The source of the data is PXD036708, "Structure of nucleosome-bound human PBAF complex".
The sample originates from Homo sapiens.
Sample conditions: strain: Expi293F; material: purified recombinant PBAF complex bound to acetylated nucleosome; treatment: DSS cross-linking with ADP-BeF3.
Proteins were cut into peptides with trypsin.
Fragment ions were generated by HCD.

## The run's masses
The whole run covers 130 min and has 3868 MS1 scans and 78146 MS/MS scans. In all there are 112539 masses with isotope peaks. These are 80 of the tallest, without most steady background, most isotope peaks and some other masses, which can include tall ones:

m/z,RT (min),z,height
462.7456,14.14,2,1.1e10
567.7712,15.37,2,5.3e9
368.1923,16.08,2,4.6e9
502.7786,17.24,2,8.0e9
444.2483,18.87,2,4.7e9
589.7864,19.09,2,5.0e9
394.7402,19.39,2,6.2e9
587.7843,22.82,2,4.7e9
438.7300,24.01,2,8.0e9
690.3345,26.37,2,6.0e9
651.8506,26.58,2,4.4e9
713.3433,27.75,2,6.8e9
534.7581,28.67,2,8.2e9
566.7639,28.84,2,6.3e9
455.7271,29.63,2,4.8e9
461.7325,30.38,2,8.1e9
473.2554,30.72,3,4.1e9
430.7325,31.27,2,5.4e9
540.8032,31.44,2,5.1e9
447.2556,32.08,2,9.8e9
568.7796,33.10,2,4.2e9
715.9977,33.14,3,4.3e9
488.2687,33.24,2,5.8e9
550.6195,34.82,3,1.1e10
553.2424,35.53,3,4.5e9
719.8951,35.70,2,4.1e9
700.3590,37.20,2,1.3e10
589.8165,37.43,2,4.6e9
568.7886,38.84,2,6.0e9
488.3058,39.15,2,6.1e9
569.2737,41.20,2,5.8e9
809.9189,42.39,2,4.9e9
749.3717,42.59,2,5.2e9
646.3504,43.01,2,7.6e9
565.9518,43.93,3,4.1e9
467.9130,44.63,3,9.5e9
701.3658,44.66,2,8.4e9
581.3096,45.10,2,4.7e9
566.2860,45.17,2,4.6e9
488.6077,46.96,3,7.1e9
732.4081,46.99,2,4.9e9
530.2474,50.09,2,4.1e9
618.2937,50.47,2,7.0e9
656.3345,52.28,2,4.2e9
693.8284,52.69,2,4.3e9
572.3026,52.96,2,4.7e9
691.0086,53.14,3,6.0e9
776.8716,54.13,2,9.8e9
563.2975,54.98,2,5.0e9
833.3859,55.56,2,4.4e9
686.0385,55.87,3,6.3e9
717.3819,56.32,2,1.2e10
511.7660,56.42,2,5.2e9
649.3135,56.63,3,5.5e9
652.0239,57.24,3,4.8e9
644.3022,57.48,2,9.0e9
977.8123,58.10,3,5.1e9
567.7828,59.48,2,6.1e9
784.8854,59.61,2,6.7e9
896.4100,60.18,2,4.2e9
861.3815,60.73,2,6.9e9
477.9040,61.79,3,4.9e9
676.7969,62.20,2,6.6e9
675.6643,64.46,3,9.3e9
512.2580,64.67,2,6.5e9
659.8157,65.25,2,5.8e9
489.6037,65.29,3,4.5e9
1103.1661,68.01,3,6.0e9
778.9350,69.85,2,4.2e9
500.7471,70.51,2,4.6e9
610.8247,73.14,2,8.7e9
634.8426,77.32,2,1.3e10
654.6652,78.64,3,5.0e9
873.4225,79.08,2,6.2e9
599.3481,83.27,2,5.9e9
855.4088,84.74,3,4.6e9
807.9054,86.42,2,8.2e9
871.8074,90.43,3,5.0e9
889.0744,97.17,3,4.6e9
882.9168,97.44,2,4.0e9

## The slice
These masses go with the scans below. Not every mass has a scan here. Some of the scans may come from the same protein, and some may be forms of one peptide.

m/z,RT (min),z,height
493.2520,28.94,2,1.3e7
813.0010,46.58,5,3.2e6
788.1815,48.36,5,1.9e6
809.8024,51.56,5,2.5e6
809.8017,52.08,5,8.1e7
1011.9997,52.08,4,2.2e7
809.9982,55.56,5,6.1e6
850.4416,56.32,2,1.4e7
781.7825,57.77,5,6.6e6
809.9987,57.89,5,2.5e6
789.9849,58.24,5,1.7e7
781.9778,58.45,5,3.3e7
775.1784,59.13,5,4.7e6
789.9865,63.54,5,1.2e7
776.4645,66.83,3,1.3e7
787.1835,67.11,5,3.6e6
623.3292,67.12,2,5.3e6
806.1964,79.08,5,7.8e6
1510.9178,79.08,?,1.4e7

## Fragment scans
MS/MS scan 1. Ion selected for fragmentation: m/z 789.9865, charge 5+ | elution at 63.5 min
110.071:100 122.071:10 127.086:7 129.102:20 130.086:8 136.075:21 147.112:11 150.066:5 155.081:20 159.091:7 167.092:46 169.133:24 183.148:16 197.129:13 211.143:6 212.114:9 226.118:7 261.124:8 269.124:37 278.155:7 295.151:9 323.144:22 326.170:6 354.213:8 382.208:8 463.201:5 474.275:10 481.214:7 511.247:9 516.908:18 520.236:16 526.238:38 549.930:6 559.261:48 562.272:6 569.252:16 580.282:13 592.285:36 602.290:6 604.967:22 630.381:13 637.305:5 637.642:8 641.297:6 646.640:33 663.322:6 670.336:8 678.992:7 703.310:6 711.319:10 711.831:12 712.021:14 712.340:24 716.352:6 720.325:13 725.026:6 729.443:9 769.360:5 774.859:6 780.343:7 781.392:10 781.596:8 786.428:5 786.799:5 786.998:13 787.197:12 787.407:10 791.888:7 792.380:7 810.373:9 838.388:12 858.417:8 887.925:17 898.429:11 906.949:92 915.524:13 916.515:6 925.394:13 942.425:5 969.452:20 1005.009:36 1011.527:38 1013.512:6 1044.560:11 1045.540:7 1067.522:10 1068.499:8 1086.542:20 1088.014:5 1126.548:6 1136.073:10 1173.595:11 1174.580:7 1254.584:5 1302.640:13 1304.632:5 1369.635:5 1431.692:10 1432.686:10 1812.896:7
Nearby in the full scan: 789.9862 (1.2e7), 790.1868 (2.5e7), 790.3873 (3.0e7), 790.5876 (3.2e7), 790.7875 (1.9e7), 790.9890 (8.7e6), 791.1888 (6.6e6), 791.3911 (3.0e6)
Fragment assignments:
147.112,y1 +K
278.155,y2 +M
474.275,y4 +PV
630.381,y5 +R
729.443,y6 +V
915.524,y7 +W
1044.560,y8 +E
1173.595,y9 +E
1302.640,y10 +E
1431.692,y11 +E
716.352,y11++
858.417,y14++ +GNL
1812.896,y15 +P
906.949,y15++
604.967,y15+++
1005.009,y17++ +PV
670.336,y17+++
1086.542,y18++ +Y
1136.073,y19++ +V
323.144,b2 +H(cam)Q
481.214,b4 +GT
580.282,b5 +V
810.373,b7 +TE
925.394,b8 +D
463.201,b8++
641.297,b11++ +KNN
720.325,b13++ +AS
526.238,b14+++ +H
838.388,b15++ +V
559.261,b15+++
887.925,b16++ +V
592.285,b16+++
969.452,b17++ +Y
646.640,b17+++
678.992,b18+++ +P
1067.522,b19++ +V
712.021,b19+++
129.102,y1-H2O
130.086,y1-NH3
261.124,y2-NH3
898.429,y15-NH3++
562.272,b5-H2O
663.322,b6-H2O
711.319,b13-H2O++
780.343,b14-NH3++
167.092,a1
295.151,a2
127.086,int PG-CO
155.081,int PG
169.133,int PV-CO
197.129,int PV
269.124,int PGN
382.208,int PGNL
511.247,int PGNLE
110.071,imm H
136.075,imm Y
159.091,imm W
1432.686,y11 13C
Proposed peptide: H(cam)QGTVTEDKNNASHVVYPVPGNLEEEEWVRPVMK, probability 60%; (cam)-HQGTVTEDKNNASHVVYPVPGNLEEEEWVRPVMK, probability 10%; anything else, probability 30%

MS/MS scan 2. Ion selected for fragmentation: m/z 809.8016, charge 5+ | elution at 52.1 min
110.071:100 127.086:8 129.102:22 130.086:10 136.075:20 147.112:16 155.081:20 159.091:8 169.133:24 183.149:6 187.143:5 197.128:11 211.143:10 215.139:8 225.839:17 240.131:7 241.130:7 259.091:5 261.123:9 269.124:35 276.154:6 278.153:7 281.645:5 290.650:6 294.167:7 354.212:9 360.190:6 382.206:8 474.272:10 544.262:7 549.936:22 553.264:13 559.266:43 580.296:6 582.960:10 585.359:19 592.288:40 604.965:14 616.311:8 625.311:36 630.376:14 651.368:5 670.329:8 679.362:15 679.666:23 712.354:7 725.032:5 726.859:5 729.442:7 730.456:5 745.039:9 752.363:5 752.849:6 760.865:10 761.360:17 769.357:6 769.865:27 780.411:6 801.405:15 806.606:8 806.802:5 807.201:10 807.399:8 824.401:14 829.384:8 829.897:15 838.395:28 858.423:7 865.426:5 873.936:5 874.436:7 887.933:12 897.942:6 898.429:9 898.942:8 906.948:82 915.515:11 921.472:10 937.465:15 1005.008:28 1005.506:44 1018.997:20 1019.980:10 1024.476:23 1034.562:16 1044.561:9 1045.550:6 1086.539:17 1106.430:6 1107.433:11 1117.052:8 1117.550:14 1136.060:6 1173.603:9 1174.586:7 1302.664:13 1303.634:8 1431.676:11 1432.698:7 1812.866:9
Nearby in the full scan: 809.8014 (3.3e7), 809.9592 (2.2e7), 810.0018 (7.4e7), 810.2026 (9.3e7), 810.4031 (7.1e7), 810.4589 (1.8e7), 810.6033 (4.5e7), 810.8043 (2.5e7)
Fragment assignments:
147.112,y1 +K
278.153,y2 +M
474.272,y4 +PV
630.376,y5 +R
729.442,y6 +V
915.515,y7 +W
1044.561,y8 +E
1173.603,y9 +E
1431.676,y11 +EE
858.423,y14++ +GNL
906.948,y15++ +P
604.965,y15+++
1005.008,y17++ +PV
1086.539,y18++ +Y
1136.060,y19++ +V
294.167,b2 +RH
580.296,b5 +QGT
290.650,b5++
679.362,b6 +V
780.411,b7 +T
1024.476,b9 +ED
769.865,b14++
838.395,b15++ +H
559.266,b15+++
887.933,b16++ +V
592.288,b16+++
937.465,b17++ +V
625.311,b17+++
1018.997,b18++ +Y
679.666,b18+++
1117.052,b20++ +PV
745.039,b20+++
129.102,y1-H2O
130.086,y1-NH3
261.123,y2-NH3
360.190,y3-NH3
897.942,y15-H2O++
898.429,y15-NH3++
276.154,b2-H2O
281.645,b5-H2O++
760.865,b14-H2O++
761.360,b14-NH3++
829.384,b15-H2O++
651.368,a6
127.086,int PG-CO
155.081,int PG
169.133,int PV-CO
197.128,int PV
259.091,int EE
269.124,int PGN
382.206,int PGNL
110.071,imm H
136.075,imm Y
159.091,imm W
1005.506,y17++ 13C
1117.550,b20++ 13C
Proposed peptide: RHQGTVTEDKNNASHVVYPVPGNLEEEEWVRPVMK, probability 99%

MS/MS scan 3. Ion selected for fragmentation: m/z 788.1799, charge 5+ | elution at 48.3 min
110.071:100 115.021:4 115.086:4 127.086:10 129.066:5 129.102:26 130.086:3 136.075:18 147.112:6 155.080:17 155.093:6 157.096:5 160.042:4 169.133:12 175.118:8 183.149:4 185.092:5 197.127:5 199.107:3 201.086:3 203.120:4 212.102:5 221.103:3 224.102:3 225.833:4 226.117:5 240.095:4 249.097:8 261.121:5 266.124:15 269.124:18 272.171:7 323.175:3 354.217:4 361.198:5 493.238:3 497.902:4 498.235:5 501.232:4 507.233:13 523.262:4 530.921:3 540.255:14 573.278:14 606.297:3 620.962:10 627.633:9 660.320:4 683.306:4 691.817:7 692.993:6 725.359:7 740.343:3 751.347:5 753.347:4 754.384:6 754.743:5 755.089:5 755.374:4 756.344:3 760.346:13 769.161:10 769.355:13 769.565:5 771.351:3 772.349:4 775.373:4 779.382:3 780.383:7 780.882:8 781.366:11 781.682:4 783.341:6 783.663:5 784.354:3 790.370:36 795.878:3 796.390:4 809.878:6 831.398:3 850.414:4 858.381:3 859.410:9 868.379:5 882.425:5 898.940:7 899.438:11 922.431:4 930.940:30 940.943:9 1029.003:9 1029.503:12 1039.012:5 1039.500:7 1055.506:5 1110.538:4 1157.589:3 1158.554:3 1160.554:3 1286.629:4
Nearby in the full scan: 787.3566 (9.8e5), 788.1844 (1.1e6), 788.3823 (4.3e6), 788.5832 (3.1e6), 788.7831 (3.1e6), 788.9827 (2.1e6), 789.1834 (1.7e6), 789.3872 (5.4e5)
Fragment assignments:
147.112,y1 +K
740.343,y11++
882.425,y14++ +GNL
930.940,y15++ +P
620.962,y15+++
1029.003,y17++ +PV
266.124,b2 +HQ
523.262,b5 +GTV
753.347,b7 +TE
868.379,b8 +D
691.817,b13++
760.346,b14++ +H
507.233,b14+++
809.878,b15++ +V
540.255,b15+++
859.410,b16++ +V
573.278,b16+++
940.943,b17++ +Y
627.633,b17+++
1039.012,b19++ +PV
725.359,b20+++ +P
129.102,y1-H2O
130.086,y1-NH3
1157.589,y9-CH4SO
1286.629,y10-CH4SO
898.940,y15-CH4SO++
922.431,y15-NH3++
249.097,b2-NH3
606.297,b6-H2O
683.306,b13-NH3++
751.347,b14-H2O++
850.414,b16-H2O++
127.086,int PG-CO
155.080,int PG
169.133,int PV-CO
197.127,int PV
261.121,int YP
269.124,int PGN
110.071,imm H
136.075,imm Y
899.438,y15-CH4SO++ 13C
1029.503,y17++ 13C
Proposed peptide: HQGTVTEDKNNASHVVYPVPGNLEEEEW(diox)VRPVM(ox)K, probability 35%; anything else, probability 65%

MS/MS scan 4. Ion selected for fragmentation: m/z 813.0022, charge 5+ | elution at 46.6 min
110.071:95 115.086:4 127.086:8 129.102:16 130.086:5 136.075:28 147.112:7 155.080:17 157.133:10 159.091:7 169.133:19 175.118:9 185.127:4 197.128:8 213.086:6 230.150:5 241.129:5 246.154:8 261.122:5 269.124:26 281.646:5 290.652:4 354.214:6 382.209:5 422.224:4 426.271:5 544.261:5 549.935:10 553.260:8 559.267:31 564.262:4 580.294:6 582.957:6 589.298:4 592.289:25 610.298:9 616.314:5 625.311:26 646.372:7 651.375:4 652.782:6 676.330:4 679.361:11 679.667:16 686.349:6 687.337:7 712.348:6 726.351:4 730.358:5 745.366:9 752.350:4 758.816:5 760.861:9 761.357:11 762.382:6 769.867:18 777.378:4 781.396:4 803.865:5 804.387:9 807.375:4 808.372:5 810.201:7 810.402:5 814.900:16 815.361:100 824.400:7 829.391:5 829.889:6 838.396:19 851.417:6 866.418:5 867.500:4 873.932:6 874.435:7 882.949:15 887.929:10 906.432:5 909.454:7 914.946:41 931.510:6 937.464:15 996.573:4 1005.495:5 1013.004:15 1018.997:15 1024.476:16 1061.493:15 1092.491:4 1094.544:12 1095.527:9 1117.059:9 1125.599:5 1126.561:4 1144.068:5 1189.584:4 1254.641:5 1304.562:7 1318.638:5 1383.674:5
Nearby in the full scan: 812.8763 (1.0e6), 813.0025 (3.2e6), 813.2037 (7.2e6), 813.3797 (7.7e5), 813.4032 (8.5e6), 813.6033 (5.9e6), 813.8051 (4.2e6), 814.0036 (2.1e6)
Against scan 2, this peptide measures about 16.00 Da heavier. The peaks in common include that scan's b16++, b16+++, b17++, b17+++, b18++, b18+++, b20++ and y1. Moved by the same mass, divided by the ion's charge: scan 2's y5 to 646.372, y7 to 931.510, y14++ to 866.418, y15++ to 914.946, y15+++ to 610.298.
Fragment assignments:
147.112,y1 +K
646.372,y5
931.510,y7 +WV
1318.638,y10 +EEE
866.418,y14++
914.946,y15++ +P
610.298,y15+++
1013.004,y17++ +PV
1094.544,y18++ +Y
1144.068,y19++ +V
422.224,b3 +RHQ
580.294,b5 +GT
290.652,b5++
679.361,b6 +V
909.454,b8 +TE
1024.476,b9 +D
726.351,b13++
769.867,b14++ +S
838.396,b15++ +H
559.267,b15+++
887.929,b16++ +V
592.289,b16+++
937.464,b17++ +V
625.311,b17+++
1018.997,b18++ +Y
679.667,b18+++
1117.059,b20++ +PV
129.102,y1-H2O
130.086,y1-NH3
230.150,y2-CH4SO
426.271,y4-CH4SO
1125.599,y9-CH4SO
1254.641,y10-CH4SO
882.949,y15-CH4SO++
906.432,y15-NH3++
281.646,b5-H2O++
760.861,b14-H2O++
761.357,b14-NH3++
829.391,b15-H2O++
829.889,b15-NH3++
127.086,int PG-CO
155.080,int PG
169.133,int PV-CO
197.128,int PV
261.122,int YP
269.124,int PGN
382.209,int PGNL
110.071,imm H
136.075,imm Y
159.091,imm W
Proposed peptide: RHQGTVTEDKNNASHVVYPVPGNLEEEEWVRPVM(ox)K, probability 99%

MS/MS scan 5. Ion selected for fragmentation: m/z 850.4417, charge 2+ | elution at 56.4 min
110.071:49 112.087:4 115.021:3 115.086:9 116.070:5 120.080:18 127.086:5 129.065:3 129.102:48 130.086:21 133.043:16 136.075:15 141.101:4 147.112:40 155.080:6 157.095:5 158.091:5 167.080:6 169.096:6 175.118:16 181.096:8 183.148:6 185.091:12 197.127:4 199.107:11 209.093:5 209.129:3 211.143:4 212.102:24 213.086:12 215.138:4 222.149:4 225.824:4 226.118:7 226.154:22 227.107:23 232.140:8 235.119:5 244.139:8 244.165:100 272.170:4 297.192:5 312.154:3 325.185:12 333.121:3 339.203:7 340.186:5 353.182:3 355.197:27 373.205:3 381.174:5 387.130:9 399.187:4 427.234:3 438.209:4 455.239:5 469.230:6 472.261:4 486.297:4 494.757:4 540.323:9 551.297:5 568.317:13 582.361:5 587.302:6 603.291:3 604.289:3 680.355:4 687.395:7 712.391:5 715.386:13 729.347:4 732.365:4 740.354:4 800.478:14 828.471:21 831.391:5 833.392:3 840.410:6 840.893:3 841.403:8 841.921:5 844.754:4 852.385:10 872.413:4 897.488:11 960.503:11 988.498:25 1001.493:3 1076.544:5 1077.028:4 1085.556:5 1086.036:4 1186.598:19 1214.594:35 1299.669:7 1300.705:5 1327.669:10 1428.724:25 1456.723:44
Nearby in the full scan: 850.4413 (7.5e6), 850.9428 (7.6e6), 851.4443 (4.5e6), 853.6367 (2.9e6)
Fragment assignments:
147.112,y1 +K
244.165,y2 +P
373.205,y3 +E
486.297,y4 +I
712.391,y6 +PE
872.413,y7 +C(cam)
680.355,y11++
244.139,b2 +SR
455.239,b4 +PN
568.317,b5 +I
715.386,b6 +F
828.471,b7 +L
988.498,b8 +C(cam)
494.757,b8++
1085.556,b9 +P
1214.594,b10 +E
1327.669,b11 +I
1456.723,b12 +E
129.102,y1-H2O
130.086,y1-NH3
226.154,y2-H2O
355.197,y3-H2O
438.209,b4-NH3
551.297,b5-NH3
540.323,a5
687.395,a6
800.478,a7
960.503,a8
1186.598,a10
1428.724,a12
841.921,precursor-NH3++
325.185,int PNI
340.186,int PEI
387.130,int C(cam)PE
469.230,int PEIE
112.087,imm R-NH3
120.080,imm F
133.043,imm C(cam)
Proposed peptide: SRPNIFLC(cam)PEIEPK, probability 99%

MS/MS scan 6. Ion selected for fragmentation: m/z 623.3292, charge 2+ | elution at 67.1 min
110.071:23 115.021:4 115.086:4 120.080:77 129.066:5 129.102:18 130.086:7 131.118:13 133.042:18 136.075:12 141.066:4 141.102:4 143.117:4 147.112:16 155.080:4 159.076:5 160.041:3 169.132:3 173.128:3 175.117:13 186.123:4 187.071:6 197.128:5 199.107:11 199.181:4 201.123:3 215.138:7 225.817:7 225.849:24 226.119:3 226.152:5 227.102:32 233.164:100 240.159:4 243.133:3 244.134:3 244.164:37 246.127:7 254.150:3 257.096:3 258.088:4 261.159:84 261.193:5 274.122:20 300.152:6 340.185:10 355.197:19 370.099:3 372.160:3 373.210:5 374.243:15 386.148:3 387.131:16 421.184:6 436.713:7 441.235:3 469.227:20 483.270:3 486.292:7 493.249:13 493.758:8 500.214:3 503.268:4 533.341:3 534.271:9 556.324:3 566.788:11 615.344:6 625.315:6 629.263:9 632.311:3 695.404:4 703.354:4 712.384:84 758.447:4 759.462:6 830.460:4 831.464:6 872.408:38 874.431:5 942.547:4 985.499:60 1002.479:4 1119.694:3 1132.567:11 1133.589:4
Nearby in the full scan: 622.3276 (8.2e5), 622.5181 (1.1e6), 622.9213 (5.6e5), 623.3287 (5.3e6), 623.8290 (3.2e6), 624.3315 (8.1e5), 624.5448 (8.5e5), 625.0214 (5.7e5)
Relative to scan 5, this peptide measures about 454.22 Da lighter. Recurring here: scan 5's y1, y2, y3, y4, y6 and y7. Moved by the same mass: that scan's b6 to 261.159 (b2 here), b7 to 374.243 (b3 here), b8 to 534.271 (b4 here), b12 to 1002.479 (b8 here).
Fragment assignments:
147.112,y1 +K
244.164,y2 +P
373.210,y3 +E
486.292,y4 +I
615.344,y5 +E
712.384,y6 +P
872.408,y7 +C(cam)
436.713,y7++
985.499,y8 +L
493.249,y8++
1132.567,y9 +F
566.788,y9++
261.159,b2 +IF
374.243,b3 +L
534.271,b4 +C(cam)
1002.479,b8
129.102,y1-H2O
130.086,y1-NH3
226.152,y2-H2O
355.197,y3-H2O
233.164,a2
199.107,int PE-CO
215.138,int EI-CO
227.102,int PE
243.133,int EI
246.127,int LC(cam)-CO
258.088,int C(cam)P
274.122,int LC(cam)
340.185,int PEI
387.131,int C(cam)PE
469.227,int PEIE
500.214,int LC(cam)PE
120.080,imm F
133.042,imm C(cam)
Proposed peptide: IFLC(cam)PEIEPK, probability 99%

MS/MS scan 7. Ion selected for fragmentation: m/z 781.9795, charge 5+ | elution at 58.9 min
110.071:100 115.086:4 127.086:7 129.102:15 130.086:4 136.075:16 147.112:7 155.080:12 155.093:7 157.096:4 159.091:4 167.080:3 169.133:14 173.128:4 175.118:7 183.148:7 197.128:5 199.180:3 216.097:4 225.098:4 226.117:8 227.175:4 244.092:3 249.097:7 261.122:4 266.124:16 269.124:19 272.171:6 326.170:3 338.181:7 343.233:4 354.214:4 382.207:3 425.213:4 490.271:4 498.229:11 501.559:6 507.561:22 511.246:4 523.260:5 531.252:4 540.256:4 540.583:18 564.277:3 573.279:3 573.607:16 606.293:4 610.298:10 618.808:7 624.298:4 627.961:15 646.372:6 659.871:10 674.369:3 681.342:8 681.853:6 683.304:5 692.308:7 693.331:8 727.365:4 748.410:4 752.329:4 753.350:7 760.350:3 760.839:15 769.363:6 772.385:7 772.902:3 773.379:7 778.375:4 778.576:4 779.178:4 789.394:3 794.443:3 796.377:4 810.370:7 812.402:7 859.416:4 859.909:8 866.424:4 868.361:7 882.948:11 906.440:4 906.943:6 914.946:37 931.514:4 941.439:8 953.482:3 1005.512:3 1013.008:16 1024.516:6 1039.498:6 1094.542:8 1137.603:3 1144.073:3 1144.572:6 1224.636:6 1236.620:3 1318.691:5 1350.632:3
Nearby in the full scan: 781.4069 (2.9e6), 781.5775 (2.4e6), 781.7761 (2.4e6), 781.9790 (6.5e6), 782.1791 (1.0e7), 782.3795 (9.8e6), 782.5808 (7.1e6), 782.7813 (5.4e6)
Fragment assignments:
147.112,y1 +K
490.271,y4 +PVM(ox)
646.372,y5 +R
931.514,y7 +WV
866.424,y14++
914.946,y15++ +P
610.298,y15+++
1013.008,y17++ +PV
1094.542,y18++ +Y
1144.073,y19++ +V
266.124,b2 +HQ
523.260,b5 +GTV
753.350,b7 +TE
692.308,b13++
760.839,b14++ +H
507.561,b14+++
810.370,b15++ +V
540.583,b15+++
859.909,b16++ +V
573.607,b16+++
941.439,b17++ +Y
627.961,b17+++
1039.498,b19++ +PV
693.331,b19+++
129.102,y1-H2O
130.086,y1-NH3
882.948,y15-CH4SO++
249.097,b2-NH3
606.293,b6-H2O
683.304,b13-H2O++
752.329,b14-NH3++
1350.632,b25-NH3++
778.375,precursor-H2O^5
778.576,precursor-NH3^5
127.086,int PG-CO
155.080,int PG
169.133,int PV-CO
197.128,int PV
225.098,int SH
261.122,int YP
269.124,int PGN
382.207,int PGNL
511.246,int PGNLE
110.071,imm H
136.075,imm Y
159.091,imm W
1144.572,y19++ 13C
Proposed peptide: HQGTVTEDKN(deam)NASHVVYPVPGNLEEEEWVRPVM(ox)K, probability 45%; HQGTVTEDKNN(deam)ASHVVYPVPGNLEEEEWVRPVM(ox)K, probability 40%; anything else, probability 15%

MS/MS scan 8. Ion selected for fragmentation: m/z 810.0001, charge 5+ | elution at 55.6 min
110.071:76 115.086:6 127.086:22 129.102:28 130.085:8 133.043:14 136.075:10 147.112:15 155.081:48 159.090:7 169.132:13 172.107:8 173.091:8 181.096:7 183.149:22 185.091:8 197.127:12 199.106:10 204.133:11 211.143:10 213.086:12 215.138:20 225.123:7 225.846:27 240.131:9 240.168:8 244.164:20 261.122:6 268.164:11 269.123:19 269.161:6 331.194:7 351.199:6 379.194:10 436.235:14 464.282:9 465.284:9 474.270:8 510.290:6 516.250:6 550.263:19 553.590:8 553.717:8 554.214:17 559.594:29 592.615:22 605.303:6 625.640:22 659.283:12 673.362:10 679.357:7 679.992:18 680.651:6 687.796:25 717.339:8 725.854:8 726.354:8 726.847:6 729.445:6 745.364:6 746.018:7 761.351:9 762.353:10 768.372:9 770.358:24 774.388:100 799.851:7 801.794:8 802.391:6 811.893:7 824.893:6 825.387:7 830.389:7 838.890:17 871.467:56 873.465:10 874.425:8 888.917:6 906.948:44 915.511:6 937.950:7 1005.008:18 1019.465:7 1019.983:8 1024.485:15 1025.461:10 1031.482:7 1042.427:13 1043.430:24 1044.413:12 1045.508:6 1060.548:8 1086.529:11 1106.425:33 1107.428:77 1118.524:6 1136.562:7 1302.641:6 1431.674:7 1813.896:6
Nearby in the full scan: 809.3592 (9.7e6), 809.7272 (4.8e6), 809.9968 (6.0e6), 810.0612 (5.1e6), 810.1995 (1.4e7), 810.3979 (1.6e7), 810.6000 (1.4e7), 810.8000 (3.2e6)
Fragment assignments:
147.112,y1 +K
474.270,y4 +PVM
729.445,y6 +VR
915.511,y7 +W
1302.641,y10 +EEE
1431.674,y11 +E
906.948,y15++
1005.008,y17++ +PV
1086.529,y18++ +Y
240.131,b4++
679.357,b6 +TV
1024.485,b9 +TED
726.847,b13++
770.358,b14++ +S
838.890,b15++ +H
559.594,b15+++
592.615,b16+++ +V
937.950,b17++ +V
625.640,b17+++
679.992,b18+++ +Y
745.364,b20+++ +PV
129.102,y1-H2O
130.085,y1-NH3
261.122,y2-NH3
761.351,b14-H2O++
830.389,b15-NH3++
269.123,int PGN
351.199,int PVPG
110.071,imm H
136.075,imm Y
159.090,imm W
Proposed peptide: RHQGTVTEDKN(deam)NASHVVYPVPGNLEEEEWVRPVMK, probability 50%; RHQGTVTEDKNN(deam)ASHVVYPVPGNLEEEEWVRPVMK, probability 35%; anything else, probability 15%

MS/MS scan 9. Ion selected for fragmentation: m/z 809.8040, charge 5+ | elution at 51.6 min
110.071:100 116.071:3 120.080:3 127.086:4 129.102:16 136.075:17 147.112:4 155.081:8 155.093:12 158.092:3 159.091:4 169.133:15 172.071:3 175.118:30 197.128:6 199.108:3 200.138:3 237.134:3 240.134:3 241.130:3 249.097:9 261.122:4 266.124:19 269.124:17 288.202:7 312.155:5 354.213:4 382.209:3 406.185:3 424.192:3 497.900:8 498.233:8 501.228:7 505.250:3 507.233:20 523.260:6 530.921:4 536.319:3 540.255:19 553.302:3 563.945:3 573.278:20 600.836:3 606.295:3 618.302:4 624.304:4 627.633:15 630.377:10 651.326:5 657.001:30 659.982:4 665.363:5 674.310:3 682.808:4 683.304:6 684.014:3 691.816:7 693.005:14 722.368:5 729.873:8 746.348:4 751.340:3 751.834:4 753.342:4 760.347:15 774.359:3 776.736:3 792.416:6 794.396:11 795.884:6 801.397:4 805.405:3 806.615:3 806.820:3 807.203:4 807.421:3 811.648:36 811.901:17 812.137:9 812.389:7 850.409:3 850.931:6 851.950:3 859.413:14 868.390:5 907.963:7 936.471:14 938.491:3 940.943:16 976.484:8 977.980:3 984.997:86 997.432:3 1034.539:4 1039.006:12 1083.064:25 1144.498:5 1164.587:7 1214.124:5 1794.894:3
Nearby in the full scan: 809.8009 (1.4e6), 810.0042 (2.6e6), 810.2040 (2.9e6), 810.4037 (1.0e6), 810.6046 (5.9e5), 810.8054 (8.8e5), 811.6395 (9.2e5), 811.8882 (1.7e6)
Fragment assignments:
175.118,y1 +R
630.377,y5
536.319,y8++ +WVR
600.836,y9++ +E
665.363,y10++ +E
729.873,y11++ +E
794.396,y12++ +E
850.931,y13++ +L
907.963,y14++ +N
936.471,y15++ +G
984.997,y16++ +P
657.001,y16+++
1034.539,y17++ +V
1083.064,y18++ +P
722.368,y18+++
1164.587,y19++ +Y
776.736,y19+++
1214.124,y20++ +V
266.124,b2 +HQ
424.192,b4 +GT
523.260,b5 +V
624.304,b6 +T
753.342,b7 +E
691.816,b13++
760.347,b14++ +H
507.233,b14+++
540.255,b15+++ +V
859.413,b16++ +V
573.278,b16+++
940.943,b17++ +Y
627.633,b17+++
659.982,b18+++ +P
1039.006,b19++ +V
693.005,b19+++
158.092,y1-NH3
976.484,y16-NH3++
249.097,b2-NH3
406.185,b4-H2O
505.250,b5-H2O
606.295,b6-H2O
682.808,b13-H2O++
683.304,b13-NH3++
751.340,b14-H2O++
751.834,b14-NH3++
850.409,b16-H2O++
127.086,int PG-CO
155.081,int PG
169.133,int PV-CO
172.071,int GN
197.128,int PV
237.134,int HV
261.122,int YP
269.124,int PGN
382.209,int PGNL
110.071,imm H
136.075,imm Y
159.091,imm W
Proposed peptide: HQGTVTEDKNNASHVVYPVPGNLEEEEWVRPVMKR, probability 99%

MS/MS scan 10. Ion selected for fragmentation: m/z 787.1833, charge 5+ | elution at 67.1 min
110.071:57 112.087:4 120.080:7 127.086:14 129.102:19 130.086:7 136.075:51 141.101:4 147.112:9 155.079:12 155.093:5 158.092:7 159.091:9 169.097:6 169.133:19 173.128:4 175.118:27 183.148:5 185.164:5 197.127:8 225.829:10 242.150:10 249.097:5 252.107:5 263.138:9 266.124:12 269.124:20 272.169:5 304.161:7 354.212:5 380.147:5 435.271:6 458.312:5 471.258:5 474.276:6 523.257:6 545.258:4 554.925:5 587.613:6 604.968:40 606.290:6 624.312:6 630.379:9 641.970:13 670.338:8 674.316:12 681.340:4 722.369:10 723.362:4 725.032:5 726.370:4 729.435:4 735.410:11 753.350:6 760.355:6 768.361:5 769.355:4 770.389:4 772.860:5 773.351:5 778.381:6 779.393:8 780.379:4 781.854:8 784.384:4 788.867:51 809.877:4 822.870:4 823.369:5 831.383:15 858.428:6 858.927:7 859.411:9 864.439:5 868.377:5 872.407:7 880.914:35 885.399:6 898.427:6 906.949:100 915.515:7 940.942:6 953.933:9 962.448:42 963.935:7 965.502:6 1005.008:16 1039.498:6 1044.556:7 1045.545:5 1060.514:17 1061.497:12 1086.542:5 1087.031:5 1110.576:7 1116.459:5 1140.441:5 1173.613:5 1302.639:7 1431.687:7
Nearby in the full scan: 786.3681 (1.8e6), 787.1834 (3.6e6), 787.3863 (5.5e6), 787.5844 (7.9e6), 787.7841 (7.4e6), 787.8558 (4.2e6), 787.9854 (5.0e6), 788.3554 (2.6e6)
Against scan 2, this peptide measures about 113.09 Da lighter. The peaks in common include scan 2's y8, y9, y11, y14++, y15++, y15+++, y17++ and y18++. Moved by the same mass, divided by the ion's charge: that scan's b15++ to 781.854 (b14++ here), b16++ to 831.383 (b15++ here), b17++ to 880.914 (b16++ here), b17+++ to 587.613 (b16+++ here), b18++ to 962.448 (b17++ here).
Fragment assignments:
147.112,y1 +K
474.276,y4 +PVM
630.379,y5 +R
729.435,y6 +V
915.515,y7 +W
1044.556,y8 +E
1173.613,y9 +E
1302.639,y10 +E
1431.687,y11 +E
858.428,y14++ +GNL
906.949,y15++ +P
604.968,y15+++
1005.008,y17++ +PV
670.338,y17+++
1086.542,y18++ +Y
266.124,b2 +HQ
523.257,b5 +GTV
624.312,b6 +T
753.350,b7 +E
868.377,b8 +D
1039.498,b9 +K(carb)
781.854,b14++
831.383,b15++ +V
880.914,b16++ +V
587.613,b16+++
962.448,b17++ +Y
641.970,b17+++
674.316,b18+++ +P
1060.514,b19++ +V
129.102,y1-H2O
130.086,y1-NH3
898.427,y15-NH3++
249.097,b2-NH3
606.290,b6-H2O
772.860,b14-H2O++
773.351,b14-NH3++
822.870,b15-NH3++
872.407,b16-NH3++
953.933,b17-NH3++
169.133,int PV-CO
197.127,int PV
263.138,int VY
269.124,int PGN
110.071,imm H
112.087,imm R-NH3
136.075,imm Y
159.091,imm W
823.369,b15-NH3++ 13C
858.927,y14++ 13C
Proposed peptide: HQGTVTEDK(carb)NNASHVVYPVPGNLEEEEWVRPVMK, probability 70%; anything else, probability 30%

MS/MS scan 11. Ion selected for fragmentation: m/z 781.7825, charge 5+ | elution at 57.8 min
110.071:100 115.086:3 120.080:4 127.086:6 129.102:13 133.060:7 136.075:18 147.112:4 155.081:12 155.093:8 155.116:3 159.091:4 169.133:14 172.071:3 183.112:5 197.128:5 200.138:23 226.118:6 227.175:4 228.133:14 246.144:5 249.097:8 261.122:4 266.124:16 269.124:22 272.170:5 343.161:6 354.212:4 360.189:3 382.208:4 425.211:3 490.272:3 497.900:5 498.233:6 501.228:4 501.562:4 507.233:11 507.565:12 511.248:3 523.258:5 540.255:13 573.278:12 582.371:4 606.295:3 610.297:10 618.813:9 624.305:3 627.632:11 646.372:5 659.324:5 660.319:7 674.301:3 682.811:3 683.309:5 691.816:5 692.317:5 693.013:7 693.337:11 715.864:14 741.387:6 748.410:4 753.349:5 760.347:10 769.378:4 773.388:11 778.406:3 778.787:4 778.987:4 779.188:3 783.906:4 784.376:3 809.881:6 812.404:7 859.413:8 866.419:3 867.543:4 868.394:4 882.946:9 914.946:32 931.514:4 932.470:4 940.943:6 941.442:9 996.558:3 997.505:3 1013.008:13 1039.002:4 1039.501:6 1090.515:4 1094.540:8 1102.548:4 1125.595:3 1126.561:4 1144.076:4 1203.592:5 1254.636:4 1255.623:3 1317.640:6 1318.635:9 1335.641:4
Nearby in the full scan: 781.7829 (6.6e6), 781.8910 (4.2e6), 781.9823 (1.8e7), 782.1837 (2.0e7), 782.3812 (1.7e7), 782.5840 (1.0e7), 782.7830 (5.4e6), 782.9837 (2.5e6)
Relative to scan 4, this peptide measures about 156.10 Da lighter. Shared peaks include that scan's y7, y10, y14++, y15++, y15+++, y17++, y18++ and y19++. Moved by the same mass, divided by the ion's charge: scan 4's b3 to 266.124 (b2 here), b6 to 523.258 (b5 here), b8 to 753.349 (b7 here), b14++ to 691.816 (b13++ here), b15++ to 760.347 (b14++ here).
Fragment assignments:
147.112,y1 +K
490.272,y4 +PVM(ox)
646.372,y5 +R
931.514,y7 +WV
1318.635,y10 +EEE
866.419,y14++
914.946,y15++ +P
610.297,y15+++
1013.008,y17++ +PV
1094.540,y18++ +Y
1144.076,y19++ +V
932.470,y24+++
266.124,b2 +HQ
523.258,b5 +GTV
624.305,b6 +T
753.349,b7 +E
691.816,b13++
760.347,b14++ +H
507.233,b14+++
809.881,b15++ +V
540.255,b15+++
859.413,b16++ +V
573.278,b16+++
940.943,b17++ +Y
627.632,b17+++
1039.002,b19++ +PV
693.013,b19+++
129.102,y1-H2O
582.371,y5-CH4SO
996.558,y8-CH4SO
1125.595,y9-CH4SO
1254.636,y10-CH4SO
882.946,y15-CH4SO++
249.097,b2-NH3
606.295,b6-H2O
682.811,b13-H2O++
683.309,b13-NH3++
127.086,int PG-CO
155.081,int PG
169.133,int PV-CO
172.071,int GN
197.128,int PV
200.138,int NL-CO
228.133,int NL
261.122,int YP
269.124,int PGN
360.189,int VYP
382.208,int PGNL
511.248,int PGNLE
110.071,imm H
136.075,imm Y
159.091,imm W
507.565,b14+++ 13C
692.317,b13++ 13C
941.442,b17++ 13C
1039.501,b19++ 13C
Proposed peptide: HQGTVTEDKNNASHVVYPVPGNLEEEEWVRPVM(ox)K, probability 99%

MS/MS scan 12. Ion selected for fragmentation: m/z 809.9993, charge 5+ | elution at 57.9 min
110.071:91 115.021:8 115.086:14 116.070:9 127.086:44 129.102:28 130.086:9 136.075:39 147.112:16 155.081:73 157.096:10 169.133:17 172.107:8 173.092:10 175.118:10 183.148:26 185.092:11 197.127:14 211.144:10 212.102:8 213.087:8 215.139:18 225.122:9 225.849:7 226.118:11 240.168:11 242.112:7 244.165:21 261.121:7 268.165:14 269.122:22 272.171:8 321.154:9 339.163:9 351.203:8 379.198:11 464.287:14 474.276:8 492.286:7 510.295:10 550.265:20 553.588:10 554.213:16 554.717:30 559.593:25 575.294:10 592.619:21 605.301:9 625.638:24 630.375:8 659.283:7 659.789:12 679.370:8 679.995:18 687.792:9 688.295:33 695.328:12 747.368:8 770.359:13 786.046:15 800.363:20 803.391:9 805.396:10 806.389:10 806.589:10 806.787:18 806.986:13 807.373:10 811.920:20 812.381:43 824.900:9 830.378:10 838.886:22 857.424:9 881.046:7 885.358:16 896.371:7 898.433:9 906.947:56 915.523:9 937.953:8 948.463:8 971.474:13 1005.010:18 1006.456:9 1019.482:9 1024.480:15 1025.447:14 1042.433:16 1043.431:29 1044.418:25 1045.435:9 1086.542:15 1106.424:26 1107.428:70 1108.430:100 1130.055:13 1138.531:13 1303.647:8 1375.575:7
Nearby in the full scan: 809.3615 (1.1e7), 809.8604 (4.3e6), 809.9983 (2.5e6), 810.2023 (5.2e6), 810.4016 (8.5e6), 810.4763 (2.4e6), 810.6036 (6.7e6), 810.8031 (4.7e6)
Fragment assignments:
147.112,y1 +K
474.276,y4 +PVM
630.375,y5 +R
915.523,y7 +WV
906.947,y15++
1005.010,y17++ +PV
1086.542,y18++ +Y
679.370,b6
1024.480,b9 +TED
770.359,b14++
838.886,b15++ +H
559.593,b15+++
592.619,b16+++ +V
937.953,b17++ +V
625.638,b17+++
1019.482,b18++ +Y
679.995,b18+++
129.102,y1-H2O
130.086,y1-NH3
898.433,y15-NH3++
830.378,b15-NH3++
806.389,precursor-H2O^5
806.589,precursor-NH3^5
269.122,int PGN
351.203,int PVPG
110.071,imm H
136.075,imm Y
806.787,precursor-NH3^5 13C
806.986,precursor-NH3^5 13C2
Proposed peptide: RHQGTVTEDKN(deam)NASHVVYPVPGNLEEEEWVRPVMK, probability 45%; RHQGTVTEDKNN(deam)ASHVVYPVPGNLEEEEWVRPVMK, probability 40%; anything else, probability 15%

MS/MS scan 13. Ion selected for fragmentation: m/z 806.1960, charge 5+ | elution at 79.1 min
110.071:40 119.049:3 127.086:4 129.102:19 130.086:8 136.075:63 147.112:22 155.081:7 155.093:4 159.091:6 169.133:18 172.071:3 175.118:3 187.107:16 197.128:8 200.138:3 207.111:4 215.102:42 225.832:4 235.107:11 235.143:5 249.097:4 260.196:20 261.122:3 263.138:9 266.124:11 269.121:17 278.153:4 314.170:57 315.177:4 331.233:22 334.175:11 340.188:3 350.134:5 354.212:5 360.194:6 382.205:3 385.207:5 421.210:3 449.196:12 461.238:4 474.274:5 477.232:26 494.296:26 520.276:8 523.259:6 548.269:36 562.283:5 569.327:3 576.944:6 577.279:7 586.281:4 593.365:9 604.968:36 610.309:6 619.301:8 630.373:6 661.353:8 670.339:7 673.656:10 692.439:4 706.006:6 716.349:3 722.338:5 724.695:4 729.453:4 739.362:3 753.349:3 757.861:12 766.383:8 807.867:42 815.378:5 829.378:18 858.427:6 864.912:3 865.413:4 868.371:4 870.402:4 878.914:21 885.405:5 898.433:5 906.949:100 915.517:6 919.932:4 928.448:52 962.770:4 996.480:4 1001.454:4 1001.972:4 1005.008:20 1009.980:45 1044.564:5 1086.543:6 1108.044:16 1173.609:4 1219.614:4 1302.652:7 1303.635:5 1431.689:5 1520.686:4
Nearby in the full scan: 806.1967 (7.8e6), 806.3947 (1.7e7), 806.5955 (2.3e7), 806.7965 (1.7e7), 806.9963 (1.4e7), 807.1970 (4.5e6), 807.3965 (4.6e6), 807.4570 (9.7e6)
Fragment assignments:
147.112,y1 +K
278.153,y2 +M
474.274,y4 +PV
630.373,y5 +R
729.453,y6 +V
915.517,y7 +W
1044.564,y8 +E
1173.609,y9 +E
1302.652,y10 +E
1431.689,y11 +E
716.349,y11++
858.427,y14++ +GNL
906.949,y15++ +P
604.968,y15+++
1005.008,y17++ +PV
670.339,y17+++
1086.543,y18++ +Y
724.695,y18+++
562.283,b5
661.353,b6 +V
829.378,b15++
878.914,b16++ +V
586.281,b16+++
928.448,b17++ +V
619.301,b17+++
1009.980,b18++ +Y
673.656,b18+++
706.006,b19+++ +P
1108.044,b20++ +V
129.102,y1-H2O
130.086,y1-NH3
261.122,y2-NH3
360.194,y3-NH3
898.433,y15-NH3++
996.480,y17-NH3++
461.238,b4-H2O
870.402,b16-NH3++
919.932,b17-NH3++
127.086,int PG-CO
155.081,int PG
169.133,int PV-CO
172.071,int GN
197.128,int PV
235.143,int VY-CO
263.138,int VY
266.124,int HQ
269.121,int QGT(-h2o)
382.205,int PGNL
110.071,imm H
136.075,imm Y
159.091,imm W
Proposed peptide: RHQGT(-h2o)VTEDKNNASHVVYPVPGNLEEEEWVRPVMK, probability 35%; RHQGTVTED(-h2o)KNNASHVVYPVPGNLEEEEWVRPVMK, probability 15%; RHQGTVT(-h2o)EDKNNASHVVYPVPGNLEEEEWVRPVMK, probability 10%; RHQGTVTEDKNNAS(-h2o)HVVYPVPGNLEEEEWVRPVMK, probability 10%; anything else, probability 30%

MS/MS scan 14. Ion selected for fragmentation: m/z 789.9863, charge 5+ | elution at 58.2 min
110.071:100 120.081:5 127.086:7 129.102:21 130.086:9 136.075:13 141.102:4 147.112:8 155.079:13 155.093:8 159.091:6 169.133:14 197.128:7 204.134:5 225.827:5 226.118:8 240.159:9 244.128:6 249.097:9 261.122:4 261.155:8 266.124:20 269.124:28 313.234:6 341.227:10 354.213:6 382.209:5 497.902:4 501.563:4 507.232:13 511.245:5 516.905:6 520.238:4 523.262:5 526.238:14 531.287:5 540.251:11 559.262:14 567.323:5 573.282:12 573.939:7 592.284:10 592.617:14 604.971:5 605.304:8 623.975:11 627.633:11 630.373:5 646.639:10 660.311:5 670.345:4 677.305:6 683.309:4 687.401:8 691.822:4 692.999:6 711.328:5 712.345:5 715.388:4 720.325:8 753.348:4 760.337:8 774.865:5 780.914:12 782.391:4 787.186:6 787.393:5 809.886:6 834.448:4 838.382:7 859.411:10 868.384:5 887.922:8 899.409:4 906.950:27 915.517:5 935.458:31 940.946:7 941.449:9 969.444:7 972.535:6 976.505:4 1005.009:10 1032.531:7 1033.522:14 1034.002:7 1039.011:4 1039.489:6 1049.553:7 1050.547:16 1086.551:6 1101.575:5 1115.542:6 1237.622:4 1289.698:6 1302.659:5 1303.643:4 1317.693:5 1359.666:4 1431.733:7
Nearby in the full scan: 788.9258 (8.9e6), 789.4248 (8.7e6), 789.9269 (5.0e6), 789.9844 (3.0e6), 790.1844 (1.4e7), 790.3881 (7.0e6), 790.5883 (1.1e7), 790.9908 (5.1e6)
Fragment assignments:
147.112,y1 +K
630.373,y5
915.517,y7 +WV
1101.575,y8 +E(cam)
1359.666,y10 +EE
935.458,y15++
623.975,y15+++
1033.522,y17++ +PV
266.124,b2 +HQ
523.262,b5 +GTV
753.348,b7 +TE
868.384,b8 +D
691.822,b13++
760.337,b14++ +H
507.232,b14+++
809.886,b15++ +V
540.251,b15+++
859.411,b16++ +V
573.282,b16+++
940.946,b17++ +Y
627.633,b17+++
1039.011,b19++ +PV
692.999,b19+++
782.391,b22+++ +PGN
129.102,y1-H2O
130.086,y1-NH3
261.122,y2-NH3
249.097,b2-NH3
683.309,b13-NH3++
269.124,int PGN
382.209,int PGNL
110.071,imm H
136.075,imm Y
159.091,imm W
941.449,b17++ 13C
Proposed peptide: HQGTVTEDKNNASHVVYPVPGNLEEEE(cam)WVRPVMK, probability 30%; HQGTVTEDKNNASHVVYPVPGNLEEEEWVRPVM(cam)K, probability 15%; HQGTVTEDKNNASHVVYPVPGNLE(cam)EEEWVRPVMK, probability 10%; HQGTVTEDKNNASHVVYPVPGNLEEE(cam)EWVRPVMK, probability 5%; anything else, probability 40%

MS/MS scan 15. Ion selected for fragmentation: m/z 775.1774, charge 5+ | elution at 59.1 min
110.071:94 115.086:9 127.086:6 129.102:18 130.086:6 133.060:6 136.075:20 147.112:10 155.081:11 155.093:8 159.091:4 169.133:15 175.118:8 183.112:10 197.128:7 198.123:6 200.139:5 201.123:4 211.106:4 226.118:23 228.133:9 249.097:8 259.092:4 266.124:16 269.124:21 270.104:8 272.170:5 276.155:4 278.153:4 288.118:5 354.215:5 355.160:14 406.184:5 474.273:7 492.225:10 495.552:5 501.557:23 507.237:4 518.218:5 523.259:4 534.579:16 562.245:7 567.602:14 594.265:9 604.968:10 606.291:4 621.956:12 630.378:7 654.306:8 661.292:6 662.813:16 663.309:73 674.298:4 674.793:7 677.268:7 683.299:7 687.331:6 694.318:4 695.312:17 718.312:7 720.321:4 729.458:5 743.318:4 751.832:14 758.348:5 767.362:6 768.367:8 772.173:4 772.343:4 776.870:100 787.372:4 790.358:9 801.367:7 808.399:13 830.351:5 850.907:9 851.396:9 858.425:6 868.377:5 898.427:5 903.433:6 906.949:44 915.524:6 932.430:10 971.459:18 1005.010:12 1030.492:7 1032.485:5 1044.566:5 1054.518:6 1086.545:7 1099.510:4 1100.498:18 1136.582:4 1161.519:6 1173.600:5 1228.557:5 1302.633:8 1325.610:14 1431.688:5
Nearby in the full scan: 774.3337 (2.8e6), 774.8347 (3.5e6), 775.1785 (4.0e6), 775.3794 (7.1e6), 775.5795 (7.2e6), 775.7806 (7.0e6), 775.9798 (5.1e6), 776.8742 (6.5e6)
Fragment assignments:
147.112,y1 +K
278.153,y2 +M
474.273,y4 +PV
630.378,y5 +R
915.524,y7 +WV
1044.566,y8 +E
1173.600,y9 +E
1431.688,y11 +EE
858.425,y14++ +GNL
906.949,y15++ +P
604.968,y15+++
1005.010,y17++ +PV
1086.545,y18++ +Y
266.124,b2 +HQ
523.259,b5 +GTV
868.377,b8 +TED
683.299,b13++
751.832,b14++ +H
501.557,b14+++
801.367,b15++ +V
534.579,b15+++
850.907,b16++ +V
567.602,b16+++
932.430,b17++ +Y
621.956,b17+++
654.306,b18+++ +P
1030.492,b19++ +V
687.331,b19+++
129.102,y1-H2O
130.086,y1-NH3
898.427,y15-NH3++
249.097,b2-NH3
406.184,b4-H2O
674.298,b13-H2O++
674.793,b13-NH3++
743.318,b14-NH3++
127.086,int PG-CO
155.081,int PG
169.133,int PV-CO
183.112,int TV-H2O
197.128,int PV
198.123,int KN(-nh3)-CO
200.139,int NL-CO
201.123,int TV
226.118,int KN(-nh3)
228.133,int NL
259.092,int EE
269.124,int PGN
110.071,imm H
136.075,imm Y
159.091,imm W
Proposed peptide: HQGTVTEDKN(-nh3)NASHVVYPVPGNLEEEEWVRPVMK, probability 35%; HQGTVTEDKNN(-nh3)ASHVVYPVPGNLEEEEWVRPVMK, probability 35%; anything else, probability 30%

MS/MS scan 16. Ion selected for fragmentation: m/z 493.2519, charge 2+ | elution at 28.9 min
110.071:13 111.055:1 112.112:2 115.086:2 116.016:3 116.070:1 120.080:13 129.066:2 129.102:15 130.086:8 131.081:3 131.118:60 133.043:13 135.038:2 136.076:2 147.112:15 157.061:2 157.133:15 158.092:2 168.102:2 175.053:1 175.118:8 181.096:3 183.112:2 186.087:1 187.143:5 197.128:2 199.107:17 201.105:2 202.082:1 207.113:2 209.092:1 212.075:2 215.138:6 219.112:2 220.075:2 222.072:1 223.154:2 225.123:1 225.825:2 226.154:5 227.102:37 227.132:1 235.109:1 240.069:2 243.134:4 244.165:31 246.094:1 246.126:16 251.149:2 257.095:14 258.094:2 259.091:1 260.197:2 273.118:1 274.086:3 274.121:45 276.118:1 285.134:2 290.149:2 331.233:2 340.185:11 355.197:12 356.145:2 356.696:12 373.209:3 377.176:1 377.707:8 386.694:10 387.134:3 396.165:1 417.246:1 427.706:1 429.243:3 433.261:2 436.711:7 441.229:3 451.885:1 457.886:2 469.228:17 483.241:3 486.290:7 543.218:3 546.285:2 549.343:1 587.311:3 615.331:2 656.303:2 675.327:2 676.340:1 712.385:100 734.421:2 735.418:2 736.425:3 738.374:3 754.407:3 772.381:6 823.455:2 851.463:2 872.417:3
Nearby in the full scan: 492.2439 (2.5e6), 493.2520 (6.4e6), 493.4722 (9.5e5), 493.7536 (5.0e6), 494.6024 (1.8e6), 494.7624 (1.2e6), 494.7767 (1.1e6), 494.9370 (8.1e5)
Against scan 6, the neutral mass is about 260.15 Da lighter. The peaks in common include that scan's y1, y2, y3, y4, y5, y6, y7 and y7++. Moved by the same mass: that scan's b4 to 274.121 (b2 here).
Fragment assignments:
147.112,y1 +K
244.165,y2 +P
373.209,y3 +E
486.290,y4 +I
615.331,y5 +E
712.385,y6 +P
356.696,y6++
872.417,y7 +C(cam)
436.711,y7++
274.121,b2 +LC(cam)
129.102,y1-H2O
130.086,y1-NH3
226.154,y2-H2O
355.197,y3-H2O
427.706,y7-H2O++
246.126,a2
340.185,int PEI
387.134,int C(cam)PE
469.228,int PEIE
133.043,imm C(cam)
Proposed peptide: LC(cam)PEIEPK, probability 99%

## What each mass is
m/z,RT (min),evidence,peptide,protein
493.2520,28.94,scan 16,LC(cam)PEIEPK,SMARCC2
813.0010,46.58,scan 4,RHQGTVTEDKNNASHVVYPVPGNLEEEEWVRPVM(ox)K,SMARCC2
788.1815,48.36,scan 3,HQGTVTEDKNNASHVVYPVPGNLEEEEW(diox)VRPVM(ox)K (only a guess),"SMARCC2, if the peptide is right"
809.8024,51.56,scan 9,HQGTVTEDKNNASHVVYPVPGNLEEEEWVRPVMKR,SMARCC2
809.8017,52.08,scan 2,RHQGTVTEDKNNASHVVYPVPGNLEEEEWVRPVMK,SMARCC2
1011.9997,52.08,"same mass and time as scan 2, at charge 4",RHQGTVTEDKNNASHVVYPVPGNLEEEEWVRPVMK,SMARCC2
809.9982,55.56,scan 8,RHQGTVTEDKN(deam)NASHVVYPVPGNLEEEEWVRPVMK (site uncertain),SMARCC2
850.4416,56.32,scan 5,SRPNIFLC(cam)PEIEPK,SMARCC2
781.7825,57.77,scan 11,HQGTVTEDKNNASHVVYPVPGNLEEEEWVRPVM(ox)K,SMARCC2
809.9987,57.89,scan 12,RHQGTVTEDKN(deam)NASHVVYPVPGNLEEEEWVRPVMK (site uncertain),SMARCC2
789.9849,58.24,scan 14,HQGTVTEDKNNASHVVYPVPGNLEEEE(cam)WVRPVMK (only a guess),"SMARCC2, if the peptide is right"
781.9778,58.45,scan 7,HQGTVTEDKN(deam)NASHVVYPVPGNLEEEEWVRPVM(ox)K (site uncertain),SMARCC2
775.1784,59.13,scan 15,HQGTVTEDKN(-nh3)NASHVVYPVPGNLEEEEWVRPVMK (only a guess),"SMARCC2, if the peptide is right"
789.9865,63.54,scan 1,H(cam)QGTVTEDKNNASHVVYPVPGNLEEEEWVRPVMK (uncertain),"SMARCC2, if the peptide is right"
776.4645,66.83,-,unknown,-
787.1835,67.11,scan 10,HQGTVTEDK(carb)NNASHVVYPVPGNLEEEEWVRPVMK (uncertain),"SMARCC2, if the peptide is right"
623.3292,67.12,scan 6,IFLC(cam)PEIEPK,SMARCC2
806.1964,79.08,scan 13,RHQGT(-h2o)VTEDKNNASHVVYPVPGNLEEEEWVRPVMK (only a guess),"SMARCC2, if the peptide is right"
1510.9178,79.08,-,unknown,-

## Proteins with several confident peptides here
- Scans 2, 4, 5, 6, 7, 8, 9, 11, 12 and 16: 6 peptides of SWI/SNF complex subunit SMARCC2 (SMARCC2, Q8TAQ2). These scans cover residues 138-151 and 162-197 of its 1214 residues. Scans 1, 3, 10, 13, 14 and 15 may belong here too.